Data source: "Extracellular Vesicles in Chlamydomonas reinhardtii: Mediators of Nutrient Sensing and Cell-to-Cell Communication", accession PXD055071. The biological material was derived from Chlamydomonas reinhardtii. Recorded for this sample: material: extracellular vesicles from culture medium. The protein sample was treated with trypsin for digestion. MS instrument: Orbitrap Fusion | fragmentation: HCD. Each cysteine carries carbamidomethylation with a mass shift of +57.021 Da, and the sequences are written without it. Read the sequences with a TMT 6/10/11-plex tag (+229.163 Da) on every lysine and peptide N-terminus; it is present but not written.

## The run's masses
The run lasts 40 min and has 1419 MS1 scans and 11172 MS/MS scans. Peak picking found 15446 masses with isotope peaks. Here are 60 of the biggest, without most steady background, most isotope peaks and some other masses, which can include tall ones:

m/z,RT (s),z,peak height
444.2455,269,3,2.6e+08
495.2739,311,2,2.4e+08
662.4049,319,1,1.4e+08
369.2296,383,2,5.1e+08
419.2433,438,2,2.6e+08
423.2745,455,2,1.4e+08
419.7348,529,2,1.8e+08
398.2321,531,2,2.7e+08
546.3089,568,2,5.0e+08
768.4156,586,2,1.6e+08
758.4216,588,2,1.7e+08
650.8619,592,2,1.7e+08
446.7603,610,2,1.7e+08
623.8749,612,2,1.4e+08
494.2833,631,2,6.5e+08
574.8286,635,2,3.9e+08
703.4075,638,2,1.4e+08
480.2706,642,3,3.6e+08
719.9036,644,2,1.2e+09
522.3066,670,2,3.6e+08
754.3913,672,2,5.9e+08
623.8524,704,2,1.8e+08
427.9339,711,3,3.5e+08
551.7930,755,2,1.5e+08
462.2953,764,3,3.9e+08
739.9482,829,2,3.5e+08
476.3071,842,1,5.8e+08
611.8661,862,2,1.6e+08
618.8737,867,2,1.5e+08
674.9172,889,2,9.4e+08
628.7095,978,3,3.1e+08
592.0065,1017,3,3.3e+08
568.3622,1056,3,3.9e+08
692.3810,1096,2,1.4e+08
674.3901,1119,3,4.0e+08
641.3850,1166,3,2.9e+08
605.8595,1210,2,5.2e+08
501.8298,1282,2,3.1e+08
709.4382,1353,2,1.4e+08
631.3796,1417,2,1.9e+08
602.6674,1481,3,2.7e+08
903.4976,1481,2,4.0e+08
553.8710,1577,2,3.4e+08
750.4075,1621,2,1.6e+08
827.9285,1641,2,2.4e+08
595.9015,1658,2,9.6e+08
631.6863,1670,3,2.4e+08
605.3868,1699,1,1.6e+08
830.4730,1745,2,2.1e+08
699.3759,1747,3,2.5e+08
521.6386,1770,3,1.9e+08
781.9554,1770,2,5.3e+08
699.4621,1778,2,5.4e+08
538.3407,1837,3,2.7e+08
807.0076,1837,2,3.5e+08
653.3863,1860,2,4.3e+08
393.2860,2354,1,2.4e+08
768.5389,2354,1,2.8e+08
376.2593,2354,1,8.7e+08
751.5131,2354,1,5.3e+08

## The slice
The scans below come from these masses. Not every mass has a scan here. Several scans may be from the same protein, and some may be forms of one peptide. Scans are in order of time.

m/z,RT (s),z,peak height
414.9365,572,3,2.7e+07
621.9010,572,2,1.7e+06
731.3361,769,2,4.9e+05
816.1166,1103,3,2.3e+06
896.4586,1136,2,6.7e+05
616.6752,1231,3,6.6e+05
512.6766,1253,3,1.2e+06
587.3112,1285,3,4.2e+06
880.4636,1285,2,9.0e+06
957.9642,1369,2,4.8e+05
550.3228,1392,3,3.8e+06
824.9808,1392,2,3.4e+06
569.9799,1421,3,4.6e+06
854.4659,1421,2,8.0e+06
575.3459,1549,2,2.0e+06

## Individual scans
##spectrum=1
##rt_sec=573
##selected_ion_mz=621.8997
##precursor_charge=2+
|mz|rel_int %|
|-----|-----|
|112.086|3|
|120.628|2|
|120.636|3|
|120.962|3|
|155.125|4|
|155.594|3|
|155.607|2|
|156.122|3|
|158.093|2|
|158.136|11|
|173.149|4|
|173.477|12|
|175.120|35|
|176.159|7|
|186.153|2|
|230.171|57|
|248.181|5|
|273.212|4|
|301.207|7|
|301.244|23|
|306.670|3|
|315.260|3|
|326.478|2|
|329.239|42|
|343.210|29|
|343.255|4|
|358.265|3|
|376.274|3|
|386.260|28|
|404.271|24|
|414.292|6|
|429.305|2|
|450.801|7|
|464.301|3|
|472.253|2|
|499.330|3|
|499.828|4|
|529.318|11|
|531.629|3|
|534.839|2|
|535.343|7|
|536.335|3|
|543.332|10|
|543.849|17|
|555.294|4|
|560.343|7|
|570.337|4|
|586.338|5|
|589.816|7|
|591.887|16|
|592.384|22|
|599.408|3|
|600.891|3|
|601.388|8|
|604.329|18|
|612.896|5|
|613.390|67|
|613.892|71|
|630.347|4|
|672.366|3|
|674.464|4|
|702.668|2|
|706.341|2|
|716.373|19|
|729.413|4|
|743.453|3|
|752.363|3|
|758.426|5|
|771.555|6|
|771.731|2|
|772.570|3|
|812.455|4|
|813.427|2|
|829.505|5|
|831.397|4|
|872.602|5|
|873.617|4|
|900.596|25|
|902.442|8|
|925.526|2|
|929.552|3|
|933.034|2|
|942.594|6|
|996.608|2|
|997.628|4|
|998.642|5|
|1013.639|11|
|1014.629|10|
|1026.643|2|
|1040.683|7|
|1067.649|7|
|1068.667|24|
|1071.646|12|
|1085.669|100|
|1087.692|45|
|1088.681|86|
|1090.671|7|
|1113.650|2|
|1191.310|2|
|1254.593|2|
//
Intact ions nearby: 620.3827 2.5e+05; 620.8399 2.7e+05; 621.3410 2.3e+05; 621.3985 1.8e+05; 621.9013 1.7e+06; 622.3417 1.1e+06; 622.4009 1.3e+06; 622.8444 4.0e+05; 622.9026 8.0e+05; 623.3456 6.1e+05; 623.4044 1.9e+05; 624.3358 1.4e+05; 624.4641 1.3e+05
Top hit: ALKEPAR (99%)
Annotated peaks:
175.120  y1 +R
343.210  y3 +PA
472.253  y4 +E
829.505  y5 +K
942.594  y6 +L
301.207  b1 +A
414.292  b2 +L
771.555  b3 +K
900.596  b4 +E
450.801  b4^2+
499.330  b5^2+ +P
1068.667  b6 +A
534.839  b6^2+
158.093  y1-NH3
273.212  a1
872.602  a4
1040.683  a6
612.896  precursor-H2O^2+
613.390  precursor-NH3^2+
112.086  immonium R-NH3
230.171  whole tag
613.892  precursor-NH3^2+ isotope
Looks chimeric with: LADGTAPGTGR [z=2] - b3 529.318, b4 586.338, y8 716.373, b6 758.426, y9 831.397

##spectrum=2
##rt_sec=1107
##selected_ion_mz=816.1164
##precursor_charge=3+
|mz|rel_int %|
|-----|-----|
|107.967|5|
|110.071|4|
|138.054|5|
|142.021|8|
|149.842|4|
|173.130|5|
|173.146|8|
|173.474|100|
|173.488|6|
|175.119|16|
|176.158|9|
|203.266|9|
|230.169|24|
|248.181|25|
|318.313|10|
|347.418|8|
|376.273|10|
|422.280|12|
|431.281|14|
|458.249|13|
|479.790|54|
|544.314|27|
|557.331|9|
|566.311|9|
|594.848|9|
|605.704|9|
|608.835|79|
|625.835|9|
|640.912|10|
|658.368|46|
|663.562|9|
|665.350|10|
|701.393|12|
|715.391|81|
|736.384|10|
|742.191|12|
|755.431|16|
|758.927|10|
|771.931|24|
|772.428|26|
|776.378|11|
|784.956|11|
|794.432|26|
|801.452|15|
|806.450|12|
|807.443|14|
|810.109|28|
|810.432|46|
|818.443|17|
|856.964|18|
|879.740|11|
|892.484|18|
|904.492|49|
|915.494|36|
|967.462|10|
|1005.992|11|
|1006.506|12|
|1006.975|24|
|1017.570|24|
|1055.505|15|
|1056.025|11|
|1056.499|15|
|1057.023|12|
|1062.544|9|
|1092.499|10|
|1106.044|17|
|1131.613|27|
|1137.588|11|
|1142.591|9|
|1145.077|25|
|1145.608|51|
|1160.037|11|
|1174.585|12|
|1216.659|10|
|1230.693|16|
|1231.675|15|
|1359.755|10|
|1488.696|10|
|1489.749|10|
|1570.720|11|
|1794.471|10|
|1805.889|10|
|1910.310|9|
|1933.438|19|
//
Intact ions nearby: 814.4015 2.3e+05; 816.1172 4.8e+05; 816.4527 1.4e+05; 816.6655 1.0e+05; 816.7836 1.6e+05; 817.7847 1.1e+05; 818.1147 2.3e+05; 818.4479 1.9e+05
Top hit: KQQDEEVNLSTAIQTQR (99%)
Annotated peaks:
175.119  y1 +R
904.492  y8
1017.570  y9 +L
1131.613  y10 +N
566.311  y10^2+
1230.693  y11 +V
422.280  b3^2+ +KQQ
479.790  b4^2+ +D
544.314  b5^2+ +E
1216.659  b6 +E
608.835  b6^2+
658.368  b7^2+ +V
715.391  b8^2+ +N
771.931  b9^2+ +L
806.450  b10-H2O^2+
856.964  b11-H2O^2+
892.484  b12-H2O^2+
810.109  precursor-H2O^3+
810.432  precursor-NH3^3+
230.169  whole tag
772.428  b9^2+ isotope

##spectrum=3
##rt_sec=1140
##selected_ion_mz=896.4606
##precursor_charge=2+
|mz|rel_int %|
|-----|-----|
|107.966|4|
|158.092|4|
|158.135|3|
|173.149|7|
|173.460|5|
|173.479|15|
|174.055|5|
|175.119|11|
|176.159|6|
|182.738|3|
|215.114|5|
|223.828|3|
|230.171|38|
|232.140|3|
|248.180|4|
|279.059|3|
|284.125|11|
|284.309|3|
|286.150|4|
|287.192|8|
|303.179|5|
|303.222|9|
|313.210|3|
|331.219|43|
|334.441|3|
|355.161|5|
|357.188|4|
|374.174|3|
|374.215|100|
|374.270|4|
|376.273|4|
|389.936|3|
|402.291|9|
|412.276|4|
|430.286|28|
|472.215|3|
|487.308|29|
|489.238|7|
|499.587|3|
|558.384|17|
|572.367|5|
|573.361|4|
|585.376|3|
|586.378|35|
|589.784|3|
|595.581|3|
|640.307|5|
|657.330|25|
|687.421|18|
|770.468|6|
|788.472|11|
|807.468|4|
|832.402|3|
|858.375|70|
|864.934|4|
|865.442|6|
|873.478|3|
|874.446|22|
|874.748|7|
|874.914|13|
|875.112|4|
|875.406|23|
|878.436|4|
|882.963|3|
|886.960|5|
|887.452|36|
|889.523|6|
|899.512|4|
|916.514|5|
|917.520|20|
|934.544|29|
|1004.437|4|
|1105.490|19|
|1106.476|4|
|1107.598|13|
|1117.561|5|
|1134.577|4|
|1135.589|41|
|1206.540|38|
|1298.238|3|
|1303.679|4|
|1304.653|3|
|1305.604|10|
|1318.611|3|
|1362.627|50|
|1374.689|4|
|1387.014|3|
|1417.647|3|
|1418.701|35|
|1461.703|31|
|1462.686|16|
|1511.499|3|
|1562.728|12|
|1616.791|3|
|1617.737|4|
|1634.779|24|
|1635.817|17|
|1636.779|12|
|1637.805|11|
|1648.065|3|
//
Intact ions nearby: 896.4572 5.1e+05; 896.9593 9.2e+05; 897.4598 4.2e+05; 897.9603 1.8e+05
Top hit: TVGVTTEW[+31.9898]PADAAGR (90%)
Annotated peaks:
175.119  y1 +R
232.140  y2 +G
303.179  y3 +A
374.215  y4 +A
489.238  y5 +D
657.330  y7 +PA
875.406  y8 +W[+31.9898]
1004.437  y9 +E
1105.490  y10 +T
1206.540  y11 +T
1305.604  y12 +V
1362.627  y13 +G
1461.703  y14 +V
331.219  b1 +T
430.286  b2 +V
487.308  b3 +G
586.378  b4 +V
687.421  b5 +T
788.472  b6 +T
917.520  b7 +E
1135.589  b8 +W[+31.9898]
1303.679  b10 +PA
1418.701  b11 +D
158.092  y1-NH3
215.114  y2-NH3
286.150  y3-NH3
357.188  y4-NH3
472.215  y5-NH3
640.307  y7-NH3
858.375  y8-NH3
412.276  b2-H2O
770.468  b6-H2O
899.512  b7-H2O
1117.561  b8-H2O
303.222  a1
402.291  a2
558.384  a4
889.523  a7
887.452  precursor-H2O^2+
284.125  int. PAD
355.161  int. PADA
230.171  whole tag

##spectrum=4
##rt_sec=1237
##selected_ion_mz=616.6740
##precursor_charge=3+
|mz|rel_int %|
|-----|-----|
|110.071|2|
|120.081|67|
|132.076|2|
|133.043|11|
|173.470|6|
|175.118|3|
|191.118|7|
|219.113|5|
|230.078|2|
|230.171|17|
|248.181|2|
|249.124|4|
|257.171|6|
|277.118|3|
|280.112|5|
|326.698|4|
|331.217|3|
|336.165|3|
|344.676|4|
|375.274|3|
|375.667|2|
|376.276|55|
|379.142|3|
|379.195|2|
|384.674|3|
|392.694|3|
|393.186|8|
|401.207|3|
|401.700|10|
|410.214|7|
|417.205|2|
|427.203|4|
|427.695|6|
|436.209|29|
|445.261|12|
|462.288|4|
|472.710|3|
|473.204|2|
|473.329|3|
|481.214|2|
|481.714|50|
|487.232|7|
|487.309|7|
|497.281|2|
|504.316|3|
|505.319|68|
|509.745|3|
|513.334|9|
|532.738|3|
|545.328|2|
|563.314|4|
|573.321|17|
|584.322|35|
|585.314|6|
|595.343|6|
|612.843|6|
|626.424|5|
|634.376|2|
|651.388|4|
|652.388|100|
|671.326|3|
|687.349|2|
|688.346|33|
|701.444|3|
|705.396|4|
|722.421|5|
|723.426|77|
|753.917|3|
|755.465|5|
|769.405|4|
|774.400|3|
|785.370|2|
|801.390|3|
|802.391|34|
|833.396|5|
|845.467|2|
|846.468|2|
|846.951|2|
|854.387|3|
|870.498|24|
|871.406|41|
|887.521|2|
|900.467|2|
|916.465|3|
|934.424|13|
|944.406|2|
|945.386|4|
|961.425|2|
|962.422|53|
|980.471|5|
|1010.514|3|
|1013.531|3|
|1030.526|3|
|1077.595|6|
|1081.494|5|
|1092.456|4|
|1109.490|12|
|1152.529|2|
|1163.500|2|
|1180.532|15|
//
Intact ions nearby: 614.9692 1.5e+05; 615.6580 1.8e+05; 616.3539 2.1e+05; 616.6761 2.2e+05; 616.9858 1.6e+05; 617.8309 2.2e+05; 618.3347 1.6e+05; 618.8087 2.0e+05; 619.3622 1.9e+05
Top hit: AM[+15.9949]QQEFIELHK (98%)
Annotated peaks:
376.276  y1 +K
513.334  y2 +H
257.171  y2^2+
626.424  y3 +L
755.465  y4 +E
774.400  y10^2+
833.396  b5
980.471  b6 +F
769.405  b5-CH4SO
595.343  precursor-CH4SO^3+
110.071  immonium H
120.081  immonium F
230.171  whole tag

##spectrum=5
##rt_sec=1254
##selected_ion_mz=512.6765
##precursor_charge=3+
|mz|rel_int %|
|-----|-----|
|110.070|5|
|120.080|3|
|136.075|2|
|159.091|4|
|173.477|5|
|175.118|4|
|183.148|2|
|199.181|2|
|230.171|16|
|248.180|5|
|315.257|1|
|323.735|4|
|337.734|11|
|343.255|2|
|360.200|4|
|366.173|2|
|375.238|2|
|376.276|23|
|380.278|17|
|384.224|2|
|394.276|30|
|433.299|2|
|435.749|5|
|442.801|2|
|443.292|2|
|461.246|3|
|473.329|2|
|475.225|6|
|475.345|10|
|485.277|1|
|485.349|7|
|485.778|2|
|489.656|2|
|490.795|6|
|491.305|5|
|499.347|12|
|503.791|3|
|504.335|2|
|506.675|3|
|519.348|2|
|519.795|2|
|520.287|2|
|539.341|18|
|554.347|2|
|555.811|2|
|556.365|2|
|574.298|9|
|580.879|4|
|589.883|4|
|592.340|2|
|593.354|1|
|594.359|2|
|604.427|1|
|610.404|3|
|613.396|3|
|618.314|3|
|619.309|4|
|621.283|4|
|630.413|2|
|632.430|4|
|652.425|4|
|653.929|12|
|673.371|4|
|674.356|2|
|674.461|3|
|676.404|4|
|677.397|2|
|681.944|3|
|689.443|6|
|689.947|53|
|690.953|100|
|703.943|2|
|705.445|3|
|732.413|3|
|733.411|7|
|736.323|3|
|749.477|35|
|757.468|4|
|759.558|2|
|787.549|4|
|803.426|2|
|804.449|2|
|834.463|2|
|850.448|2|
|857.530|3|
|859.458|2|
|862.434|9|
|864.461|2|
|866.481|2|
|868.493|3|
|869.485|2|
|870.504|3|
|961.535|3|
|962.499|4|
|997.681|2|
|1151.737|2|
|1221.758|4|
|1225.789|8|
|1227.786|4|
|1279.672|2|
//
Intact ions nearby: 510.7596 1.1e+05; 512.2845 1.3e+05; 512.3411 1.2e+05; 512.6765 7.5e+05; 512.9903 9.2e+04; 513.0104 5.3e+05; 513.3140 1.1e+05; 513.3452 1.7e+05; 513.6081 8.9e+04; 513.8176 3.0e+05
Top hit: SKLPIYK (98%)
Annotated peaks:
376.276  y1 +K
539.341  y2 +Y
652.425  y3 +I
749.477  y4 +P
375.238  y4^2+
610.404  y6^2+ +KL
674.461  b2 +SK
337.734  b2^2+
787.549  b3 +L
394.276  b3^2+
442.801  b4^2+ +P
997.681  b5 +I
499.347  b5^2+
580.879  b6^2+ +Y
759.558  a3
506.675  precursor-H2O^3+
136.075  immonium Y
230.171  whole tag

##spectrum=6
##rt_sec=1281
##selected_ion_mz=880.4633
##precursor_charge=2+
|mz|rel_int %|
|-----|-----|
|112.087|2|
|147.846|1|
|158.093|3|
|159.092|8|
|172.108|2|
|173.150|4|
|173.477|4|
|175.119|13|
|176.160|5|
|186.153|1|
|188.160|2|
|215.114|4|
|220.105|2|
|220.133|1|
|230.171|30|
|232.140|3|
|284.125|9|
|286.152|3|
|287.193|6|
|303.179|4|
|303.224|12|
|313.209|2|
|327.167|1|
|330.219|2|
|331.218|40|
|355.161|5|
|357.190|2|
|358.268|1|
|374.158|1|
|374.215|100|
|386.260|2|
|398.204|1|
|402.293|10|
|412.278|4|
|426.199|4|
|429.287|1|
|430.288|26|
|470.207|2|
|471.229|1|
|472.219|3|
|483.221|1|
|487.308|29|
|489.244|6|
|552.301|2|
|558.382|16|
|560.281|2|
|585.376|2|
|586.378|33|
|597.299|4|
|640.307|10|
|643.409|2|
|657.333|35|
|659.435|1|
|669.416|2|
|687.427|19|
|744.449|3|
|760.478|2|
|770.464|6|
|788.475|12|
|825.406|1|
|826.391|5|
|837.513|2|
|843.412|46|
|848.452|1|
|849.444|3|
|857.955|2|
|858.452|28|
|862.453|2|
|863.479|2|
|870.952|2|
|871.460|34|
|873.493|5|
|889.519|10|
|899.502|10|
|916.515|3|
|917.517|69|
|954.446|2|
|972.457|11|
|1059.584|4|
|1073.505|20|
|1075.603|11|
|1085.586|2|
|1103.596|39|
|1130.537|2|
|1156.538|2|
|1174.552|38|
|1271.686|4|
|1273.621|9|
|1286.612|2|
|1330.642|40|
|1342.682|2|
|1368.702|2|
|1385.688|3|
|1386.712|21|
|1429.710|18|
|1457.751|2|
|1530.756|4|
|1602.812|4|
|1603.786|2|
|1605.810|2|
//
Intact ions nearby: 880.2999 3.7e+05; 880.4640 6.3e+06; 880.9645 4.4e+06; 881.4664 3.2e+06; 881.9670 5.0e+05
Relative to scan 3, the neutral mass is about 31.99 Da lighter. Shared peaks include that scan's b6, b7, y1, y2, y3, y4, y5 and y7. Shifted by that mass: that scan's b8 to 1103.596, b10 to 1271.686, b11 to 1386.712, y8 to 843.412, y9 to 972.457.
Top hit: TVGVTTEWPADAAGR (99%)
Annotated peaks:
175.119  y1 +R
232.140  y2 +G
303.179  y3 +A
374.215  y4 +A
489.244  y5 +D
560.281  y6 +A
657.333  y7 +P
843.412  y8 +W
972.457  y9 +E
1073.505  y10 +T
1174.552  y11 +T
1273.621  y12 +V
1330.642  y13 +G
1429.710  y14 +V
331.218  b1 +T
430.288  b2 +V
487.308  b3 +G
586.378  b4 +V
687.427  b5 +T
788.475  b6 +T
917.517  b7 +E
1103.596  b8 +W
1271.686  b10 +PA
1386.712  b11 +D
1457.751  b12 +A
158.093  y1-NH3
215.114  y2-NH3
286.152  y3-NH3
357.190  y4-NH3
471.229  y5-H2O
472.219  y5-NH3
640.307  y7-NH3
825.406  y8-H2O
826.391  y8-NH3
954.446  y9-H2O
1156.538  y11-H2O
412.278  b2-H2O
669.416  b5-H2O
770.464  b6-H2O
899.502  b7-H2O
1085.586  b8-H2O
1368.702  b11-H2O
303.224  a1
402.293  a2
558.382  a4
659.435  a5
760.478  a6
889.519  a7
1075.603  a8
871.460  precursor-H2O^2+
284.125  int. PAD
355.161  int. PADA
426.199  int. PADAA
470.207  int. WPAD
483.221  int. PADAAG
112.087  immonium R-NH3
159.092  immonium W
230.171  whole tag

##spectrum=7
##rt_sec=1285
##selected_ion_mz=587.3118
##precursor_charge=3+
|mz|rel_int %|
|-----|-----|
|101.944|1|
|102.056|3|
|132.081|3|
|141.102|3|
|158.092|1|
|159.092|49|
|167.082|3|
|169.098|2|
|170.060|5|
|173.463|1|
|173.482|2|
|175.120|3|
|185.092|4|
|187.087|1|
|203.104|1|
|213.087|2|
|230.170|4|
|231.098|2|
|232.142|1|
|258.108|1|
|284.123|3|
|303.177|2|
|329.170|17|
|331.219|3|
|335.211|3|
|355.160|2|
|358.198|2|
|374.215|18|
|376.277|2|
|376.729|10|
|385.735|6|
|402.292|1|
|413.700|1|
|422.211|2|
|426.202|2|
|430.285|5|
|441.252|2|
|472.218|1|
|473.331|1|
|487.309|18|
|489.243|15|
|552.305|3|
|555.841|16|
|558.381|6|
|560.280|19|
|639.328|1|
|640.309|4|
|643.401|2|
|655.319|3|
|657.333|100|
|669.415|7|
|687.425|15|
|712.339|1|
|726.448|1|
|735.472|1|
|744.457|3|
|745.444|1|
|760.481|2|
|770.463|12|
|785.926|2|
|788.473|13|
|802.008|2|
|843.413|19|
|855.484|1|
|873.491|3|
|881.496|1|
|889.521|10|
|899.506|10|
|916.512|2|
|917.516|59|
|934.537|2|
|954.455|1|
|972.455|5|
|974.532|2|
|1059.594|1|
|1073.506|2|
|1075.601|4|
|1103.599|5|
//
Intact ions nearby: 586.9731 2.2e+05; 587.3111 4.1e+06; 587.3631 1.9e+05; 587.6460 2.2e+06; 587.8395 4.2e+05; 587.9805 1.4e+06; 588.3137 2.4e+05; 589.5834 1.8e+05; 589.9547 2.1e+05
Same neutral mass as scan 6, at another charge and at about the same time. Recurring here: that scan's y3, y4, y5, y6, y7, y8, y9 and y10.
Top hit: TVGVTTEWPADAAGR (99%)
Annotated peaks:
175.120  y1 +R
232.142  y2 +G
303.177  y3 +A
374.215  y4 +A
489.243  y5 +D
560.280  y6 +A
657.333  y7 +P
329.170  y7^2+
843.413  y8 +W
422.211  y8^2+
972.455  y9 +E
1073.506  y10 +T
331.219  b1 +T
430.285  b2 +V
487.309  b3 +G
687.425  b5 +VT
788.473  b6 +T
917.516  b7 +E
1103.599  b8 +W
158.092  y1-NH3
472.218  y5-NH3
639.328  y7-H2O
640.309  y7-NH3
413.700  y8-NH3^2+
669.415  b5-H2O
770.463  b6-H2O
899.506  b7-H2O
402.292  a2
760.481  a6
889.521  a7
1075.601  a8
141.102  int. PA-CO
169.098  int. PA
185.092  int. TT-H2O
203.104  int. TT
213.087  int. TE-H2O
231.098  int. TE
258.108  int. ADA
284.123  int. PAD
355.160  int. PADA
426.202  int. PADAA
102.056  immonium E
159.092  immonium W
230.170  whole tag

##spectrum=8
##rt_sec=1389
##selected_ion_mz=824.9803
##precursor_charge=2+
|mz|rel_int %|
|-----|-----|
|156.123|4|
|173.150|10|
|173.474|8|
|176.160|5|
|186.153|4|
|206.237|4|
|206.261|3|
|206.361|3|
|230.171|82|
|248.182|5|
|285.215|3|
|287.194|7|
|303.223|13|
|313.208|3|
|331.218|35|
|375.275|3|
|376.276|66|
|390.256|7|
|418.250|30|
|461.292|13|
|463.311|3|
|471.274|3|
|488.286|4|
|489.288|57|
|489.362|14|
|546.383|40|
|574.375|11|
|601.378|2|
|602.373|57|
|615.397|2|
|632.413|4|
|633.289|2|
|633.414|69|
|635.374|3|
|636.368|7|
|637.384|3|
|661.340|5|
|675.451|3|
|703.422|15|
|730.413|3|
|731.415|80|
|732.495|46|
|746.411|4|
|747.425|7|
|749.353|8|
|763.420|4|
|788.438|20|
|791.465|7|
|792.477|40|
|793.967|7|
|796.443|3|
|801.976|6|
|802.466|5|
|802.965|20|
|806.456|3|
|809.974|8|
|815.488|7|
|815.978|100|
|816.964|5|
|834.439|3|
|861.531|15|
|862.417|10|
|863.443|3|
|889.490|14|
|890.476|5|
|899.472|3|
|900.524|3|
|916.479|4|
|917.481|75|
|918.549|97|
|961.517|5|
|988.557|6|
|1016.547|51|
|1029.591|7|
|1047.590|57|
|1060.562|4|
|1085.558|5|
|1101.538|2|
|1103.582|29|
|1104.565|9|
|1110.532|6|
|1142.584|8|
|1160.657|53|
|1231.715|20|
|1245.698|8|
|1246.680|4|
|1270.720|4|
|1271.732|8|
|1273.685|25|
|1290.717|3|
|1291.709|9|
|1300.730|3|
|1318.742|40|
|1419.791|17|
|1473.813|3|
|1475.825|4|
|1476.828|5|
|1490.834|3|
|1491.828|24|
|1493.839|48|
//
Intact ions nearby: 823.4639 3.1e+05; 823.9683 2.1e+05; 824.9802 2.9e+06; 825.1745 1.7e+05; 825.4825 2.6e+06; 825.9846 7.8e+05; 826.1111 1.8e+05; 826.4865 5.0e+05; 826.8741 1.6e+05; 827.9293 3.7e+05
Top hit: TSALEGEVSGLK (99%)
Annotated peaks:
376.276  y1 +K
489.362  y2 +L
546.383  y3 +G
633.414  y4 +S
861.531  y6 +EV
918.549  y7 +G
1047.590  y8 +E
1231.715  y10 +AL
1318.742  y11 +S
331.218  b1 +T
418.250  b2 +S
489.288  b3 +A
602.373  b4 +L
731.415  b5 +E
788.438  b6 +G
917.481  b7 +E
1016.547  b8 +V
1103.582  b9 +S
1273.685  b11 +GL
1300.730  y11-H2O
471.274  b3-H2O
899.472  b7-H2O
1142.584  b10-H2O
303.223  a1
390.256  a2
461.292  a3
574.375  a4
703.422  a5
889.490  a7
988.557  a8
1245.698  a11
815.978  precursor-H2O^2+
230.171  whole tag

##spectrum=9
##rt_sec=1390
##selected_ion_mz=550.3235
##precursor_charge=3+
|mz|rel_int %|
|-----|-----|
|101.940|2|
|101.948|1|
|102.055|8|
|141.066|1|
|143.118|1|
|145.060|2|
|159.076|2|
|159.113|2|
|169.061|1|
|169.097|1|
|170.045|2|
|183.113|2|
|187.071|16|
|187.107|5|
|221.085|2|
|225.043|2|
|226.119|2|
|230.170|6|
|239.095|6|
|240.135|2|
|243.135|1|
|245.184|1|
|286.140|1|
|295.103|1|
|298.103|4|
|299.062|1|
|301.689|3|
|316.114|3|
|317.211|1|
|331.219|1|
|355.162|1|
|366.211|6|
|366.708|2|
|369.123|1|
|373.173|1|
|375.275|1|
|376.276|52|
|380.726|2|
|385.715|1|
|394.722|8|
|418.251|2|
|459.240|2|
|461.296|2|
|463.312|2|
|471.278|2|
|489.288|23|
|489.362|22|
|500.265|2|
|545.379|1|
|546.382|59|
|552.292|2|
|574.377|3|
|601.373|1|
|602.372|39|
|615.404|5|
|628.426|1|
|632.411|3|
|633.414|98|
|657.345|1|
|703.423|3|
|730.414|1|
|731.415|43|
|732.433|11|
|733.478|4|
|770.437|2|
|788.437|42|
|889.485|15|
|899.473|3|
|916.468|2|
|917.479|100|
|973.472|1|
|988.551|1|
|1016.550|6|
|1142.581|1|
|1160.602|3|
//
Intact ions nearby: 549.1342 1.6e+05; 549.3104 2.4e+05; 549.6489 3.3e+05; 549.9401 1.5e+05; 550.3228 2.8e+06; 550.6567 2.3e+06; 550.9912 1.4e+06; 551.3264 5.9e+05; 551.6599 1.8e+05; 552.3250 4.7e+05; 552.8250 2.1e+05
The same neutral mass as scan 8, at another charge and at about the same time. Shared peaks include scan 8's b5, b6, b7, b8, y1, y2, y3 and y4.
Top hit: TSALEGEVSGLK (99%)
Annotated peaks:
376.276  y1 +K
489.362  y2 +L
245.184  y2^2+
546.382  y3 +G
633.414  y4 +S
317.211  y4^2+
331.219  b1 +T
418.251  b2 +S
489.288  b3 +A
602.372  b4 +L
731.415  b5 +E
788.437  b6 +G
917.479  b7 +E
1016.550  b8 +V
1160.602  b10 +SG
615.404  y4-H2O
471.278  b3-H2O
899.473  b7-H2O
1142.581  b10-H2O
461.296  a3
574.377  a4
703.423  a5
889.485  a7
988.551  a8
141.066  int. SA-H2O
145.060  int. SG
159.076  int. SA
159.113  int. VS-CO
169.061  int. EG-H2O
169.097  int. VS-H2O
187.071  int. EG
187.107  int. VS
243.135  int. LE
286.140  int. GEV
298.103  int. EGE-H2O
316.114  int. EGE
373.173  int. GEVS
102.055  immonium E
230.170  whole tag

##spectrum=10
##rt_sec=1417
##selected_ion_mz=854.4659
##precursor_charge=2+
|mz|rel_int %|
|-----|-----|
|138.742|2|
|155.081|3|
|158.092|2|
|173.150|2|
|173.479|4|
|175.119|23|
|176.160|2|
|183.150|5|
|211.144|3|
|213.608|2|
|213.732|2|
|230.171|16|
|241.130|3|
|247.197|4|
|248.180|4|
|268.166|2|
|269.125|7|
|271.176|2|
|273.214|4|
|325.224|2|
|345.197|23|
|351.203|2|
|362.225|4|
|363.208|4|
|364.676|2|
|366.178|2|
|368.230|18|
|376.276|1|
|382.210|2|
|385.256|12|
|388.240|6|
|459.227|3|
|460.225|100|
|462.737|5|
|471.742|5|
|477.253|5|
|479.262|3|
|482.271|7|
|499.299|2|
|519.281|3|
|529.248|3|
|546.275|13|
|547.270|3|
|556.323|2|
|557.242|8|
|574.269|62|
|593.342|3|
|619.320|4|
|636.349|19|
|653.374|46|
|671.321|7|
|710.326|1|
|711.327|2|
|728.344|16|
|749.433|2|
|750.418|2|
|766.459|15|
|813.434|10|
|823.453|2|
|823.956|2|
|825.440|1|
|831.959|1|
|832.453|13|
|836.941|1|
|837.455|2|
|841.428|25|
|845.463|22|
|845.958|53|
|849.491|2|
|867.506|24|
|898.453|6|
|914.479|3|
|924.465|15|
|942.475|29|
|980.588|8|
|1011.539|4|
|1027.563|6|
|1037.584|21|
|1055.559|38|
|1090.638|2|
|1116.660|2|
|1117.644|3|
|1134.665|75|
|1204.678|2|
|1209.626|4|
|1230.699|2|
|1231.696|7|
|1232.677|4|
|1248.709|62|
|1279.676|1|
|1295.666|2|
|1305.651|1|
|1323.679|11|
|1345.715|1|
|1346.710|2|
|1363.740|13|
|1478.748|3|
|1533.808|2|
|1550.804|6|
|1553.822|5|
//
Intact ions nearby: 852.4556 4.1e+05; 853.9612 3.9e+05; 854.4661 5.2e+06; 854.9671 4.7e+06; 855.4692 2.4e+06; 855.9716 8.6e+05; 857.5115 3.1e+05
Top hit: DDNPGLTLPGNPIR (99%)
Annotated peaks:
175.119  y1 +R
385.256  y3 +PI
499.299  y4 +N
556.323  y5 +G
653.374  y6 +P
766.459  y7 +L
867.506  y8 +T
980.588  y9 +L
1134.665  y11 +PG
1248.709  y12 +N
1363.740  y13 +D
345.197  b1 +D
460.225  b2 +D
574.269  b3 +N
671.321  b4 +P
728.344  b5 +G
841.428  b6 +L
942.475  b7 +T
1055.559  b8 +L
1209.626  b10 +PG
1323.679  b11 +N
1533.808  b13 +PI
158.092  y1-NH3
271.176  y2-NH3
368.230  y3-NH3
482.271  y4-NH3
636.349  y6-NH3
749.433  y7-NH3
849.491  y8-H2O
1116.660  y11-H2O
1117.644  y11-NH3
1230.699  y12-H2O
1345.715  y13-H2O
1346.710  y13-NH3
557.242  b3-NH3
710.326  b5-H2O
924.465  b7-H2O
546.275  a3
813.434  a6
914.479  a7
1027.563  a8
845.463  precursor-H2O^2+
845.958  precursor-NH3^2+
155.081  int. PG
183.150  int. LP-CO
211.144  int. LP
268.166  int. PGL
269.125  int. NPG
366.178  int. PGNP
382.210  int. NPGL
479.262  int. PGNPI
230.171  whole tag

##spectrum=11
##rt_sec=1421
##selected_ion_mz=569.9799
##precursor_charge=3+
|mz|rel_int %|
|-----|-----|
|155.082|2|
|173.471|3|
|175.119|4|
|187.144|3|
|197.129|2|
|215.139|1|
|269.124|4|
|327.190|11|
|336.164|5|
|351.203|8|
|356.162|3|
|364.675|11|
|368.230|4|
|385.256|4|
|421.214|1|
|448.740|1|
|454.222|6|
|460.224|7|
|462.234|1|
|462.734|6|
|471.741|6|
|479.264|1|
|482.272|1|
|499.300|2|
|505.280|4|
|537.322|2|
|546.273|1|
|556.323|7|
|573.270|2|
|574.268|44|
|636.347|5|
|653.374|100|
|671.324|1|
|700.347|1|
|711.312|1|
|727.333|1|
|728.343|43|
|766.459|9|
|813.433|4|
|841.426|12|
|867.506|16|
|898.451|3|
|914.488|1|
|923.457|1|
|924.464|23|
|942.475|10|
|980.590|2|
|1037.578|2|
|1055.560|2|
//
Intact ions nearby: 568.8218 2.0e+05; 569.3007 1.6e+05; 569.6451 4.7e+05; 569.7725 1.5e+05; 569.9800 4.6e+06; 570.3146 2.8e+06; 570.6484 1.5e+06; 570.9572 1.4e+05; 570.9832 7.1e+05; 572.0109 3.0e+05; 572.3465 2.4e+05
The same neutral mass as scan 10, in a different charge state and at about the same time. Shared peaks include that scan's y1, y3, y4, y5, y6, y7, y8 and y9.
Top hit: DDNPGLTLPGNPIR (99%)
Annotated peaks:
175.119  y1 +R
385.256  y3 +PI
499.300  y4 +N
556.323  y5 +G
653.374  y6 +P
327.190  y6^2+
766.459  y7 +L
867.506  y8 +T
980.590  y9 +L
460.224  b2 +DD
574.268  b3 +N
671.324  b4 +P
728.343  b5 +G
841.426  b6 +L
942.475  b7 +T
1055.560  b8 +L
368.230  y3-NH3
482.272  y4-NH3
636.347  y6-NH3
711.312  b5-NH3
924.464  b7-H2O
546.273  a3
700.347  a5
813.433  a6
155.082  int. PG
187.144  int. LT-CO
197.129  int. LT-H2O
215.139  int. LT
269.124  int. NPG
479.264  int. PGNPI

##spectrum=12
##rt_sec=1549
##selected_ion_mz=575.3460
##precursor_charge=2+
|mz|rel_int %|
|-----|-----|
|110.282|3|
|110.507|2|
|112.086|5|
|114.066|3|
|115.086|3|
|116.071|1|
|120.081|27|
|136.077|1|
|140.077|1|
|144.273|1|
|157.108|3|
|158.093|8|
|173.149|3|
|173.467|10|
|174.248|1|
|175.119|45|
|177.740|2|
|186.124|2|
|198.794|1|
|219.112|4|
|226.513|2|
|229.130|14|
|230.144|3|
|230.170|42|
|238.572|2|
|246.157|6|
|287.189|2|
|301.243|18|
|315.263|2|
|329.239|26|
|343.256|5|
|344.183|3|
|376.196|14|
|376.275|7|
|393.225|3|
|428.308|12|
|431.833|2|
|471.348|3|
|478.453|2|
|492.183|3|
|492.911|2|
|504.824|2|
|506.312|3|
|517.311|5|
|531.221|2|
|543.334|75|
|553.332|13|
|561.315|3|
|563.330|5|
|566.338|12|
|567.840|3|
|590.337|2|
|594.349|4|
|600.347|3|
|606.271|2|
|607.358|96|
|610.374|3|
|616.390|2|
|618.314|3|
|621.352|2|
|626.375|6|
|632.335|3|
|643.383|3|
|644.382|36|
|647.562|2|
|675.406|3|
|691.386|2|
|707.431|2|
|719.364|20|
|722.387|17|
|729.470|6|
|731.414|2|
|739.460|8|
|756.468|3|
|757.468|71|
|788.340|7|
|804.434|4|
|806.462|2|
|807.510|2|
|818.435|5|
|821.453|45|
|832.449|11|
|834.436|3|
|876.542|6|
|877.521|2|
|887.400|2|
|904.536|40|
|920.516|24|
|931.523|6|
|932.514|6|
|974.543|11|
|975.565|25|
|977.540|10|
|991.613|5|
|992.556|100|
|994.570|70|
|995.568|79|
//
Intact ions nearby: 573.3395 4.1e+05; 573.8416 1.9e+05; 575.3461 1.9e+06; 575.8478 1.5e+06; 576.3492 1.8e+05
Top hit: VVDTLFAR (99%)
Annotated peaks:
175.119  y1 +R
246.157  y2 +A
393.225  y3 +F
506.312  y4 +L
607.358  y5 +T
722.387  y6 +D
821.453  y7 +V
329.239  b1 +V
428.308  b2 +V
543.334  b3 +D
644.382  b4 +T
757.468  b5 +L
904.536  b6 +F
975.565  b7 +A
157.108  y1-H2O
158.093  y1-NH3
229.130  y2-NH3
376.196  y3-NH3
590.337  y5-NH3
804.434  y7-NH3
626.375  b4-H2O
739.460  b5-H2O
301.243  a1
616.390  a4
729.470  a5
876.542  a6
566.338  precursor-H2O^2+
219.112  int. FA
112.086  immonium R-NH3
120.081  immonium F
230.170  whole tag

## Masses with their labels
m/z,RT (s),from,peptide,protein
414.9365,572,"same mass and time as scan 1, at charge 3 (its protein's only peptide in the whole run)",ALKEPAR,RPL12 (rests on one peptide)
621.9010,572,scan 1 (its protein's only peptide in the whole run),ALKEPAR,RPL12 (rests on one peptide)
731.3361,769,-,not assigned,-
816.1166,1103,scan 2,KQQDEEVNLSTAIQTQR,IFT81
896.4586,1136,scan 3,TVGVTTEW[+31.9898]PADAAGR,PBP domain-containing protein (A0A2K3CWD5)
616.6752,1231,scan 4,AM[+15.9949]QQEFIELHK,IFT81
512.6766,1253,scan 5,SKLPIYK,IFT81
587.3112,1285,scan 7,TVGVTTEWPADAAGR,PBP domain-containing protein (A0A2K3CWD5)
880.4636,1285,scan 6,TVGVTTEWPADAAGR,PBP domain-containing protein (A0A2K3CWD5)
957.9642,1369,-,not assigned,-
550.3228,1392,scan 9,TSALEGEVSGLK,IFT81
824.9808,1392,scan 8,TSALEGEVSGLK,IFT81
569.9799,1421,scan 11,DDNPGLTLPGNPIR,PBP domain-containing protein (A0A2K3CWD5)
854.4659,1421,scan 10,DDNPGLTLPGNPIR,PBP domain-containing protein (A0A2K3CWD5)
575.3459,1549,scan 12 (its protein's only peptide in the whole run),VVDTLFAR,Uncharacterized protein (A8I274) (rests on one peptide)

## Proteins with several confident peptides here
- Scans 2, 4, 5, 8 and 9: 4 peptides of Intraflagellar transport protein 81 (IFT81, Q68RJ5). These scans cover residues 144-154, 212-228, 407-413 and 544-555 of its 683 residues.
- Scans 3, 6, 7, 10 and 11: 2 peptides of PBP domain-containing protein (CHLRE_15g635067v5, A0A2K3CWD5). These scans cover residues 215-229 and 444-457 of its 857 residues.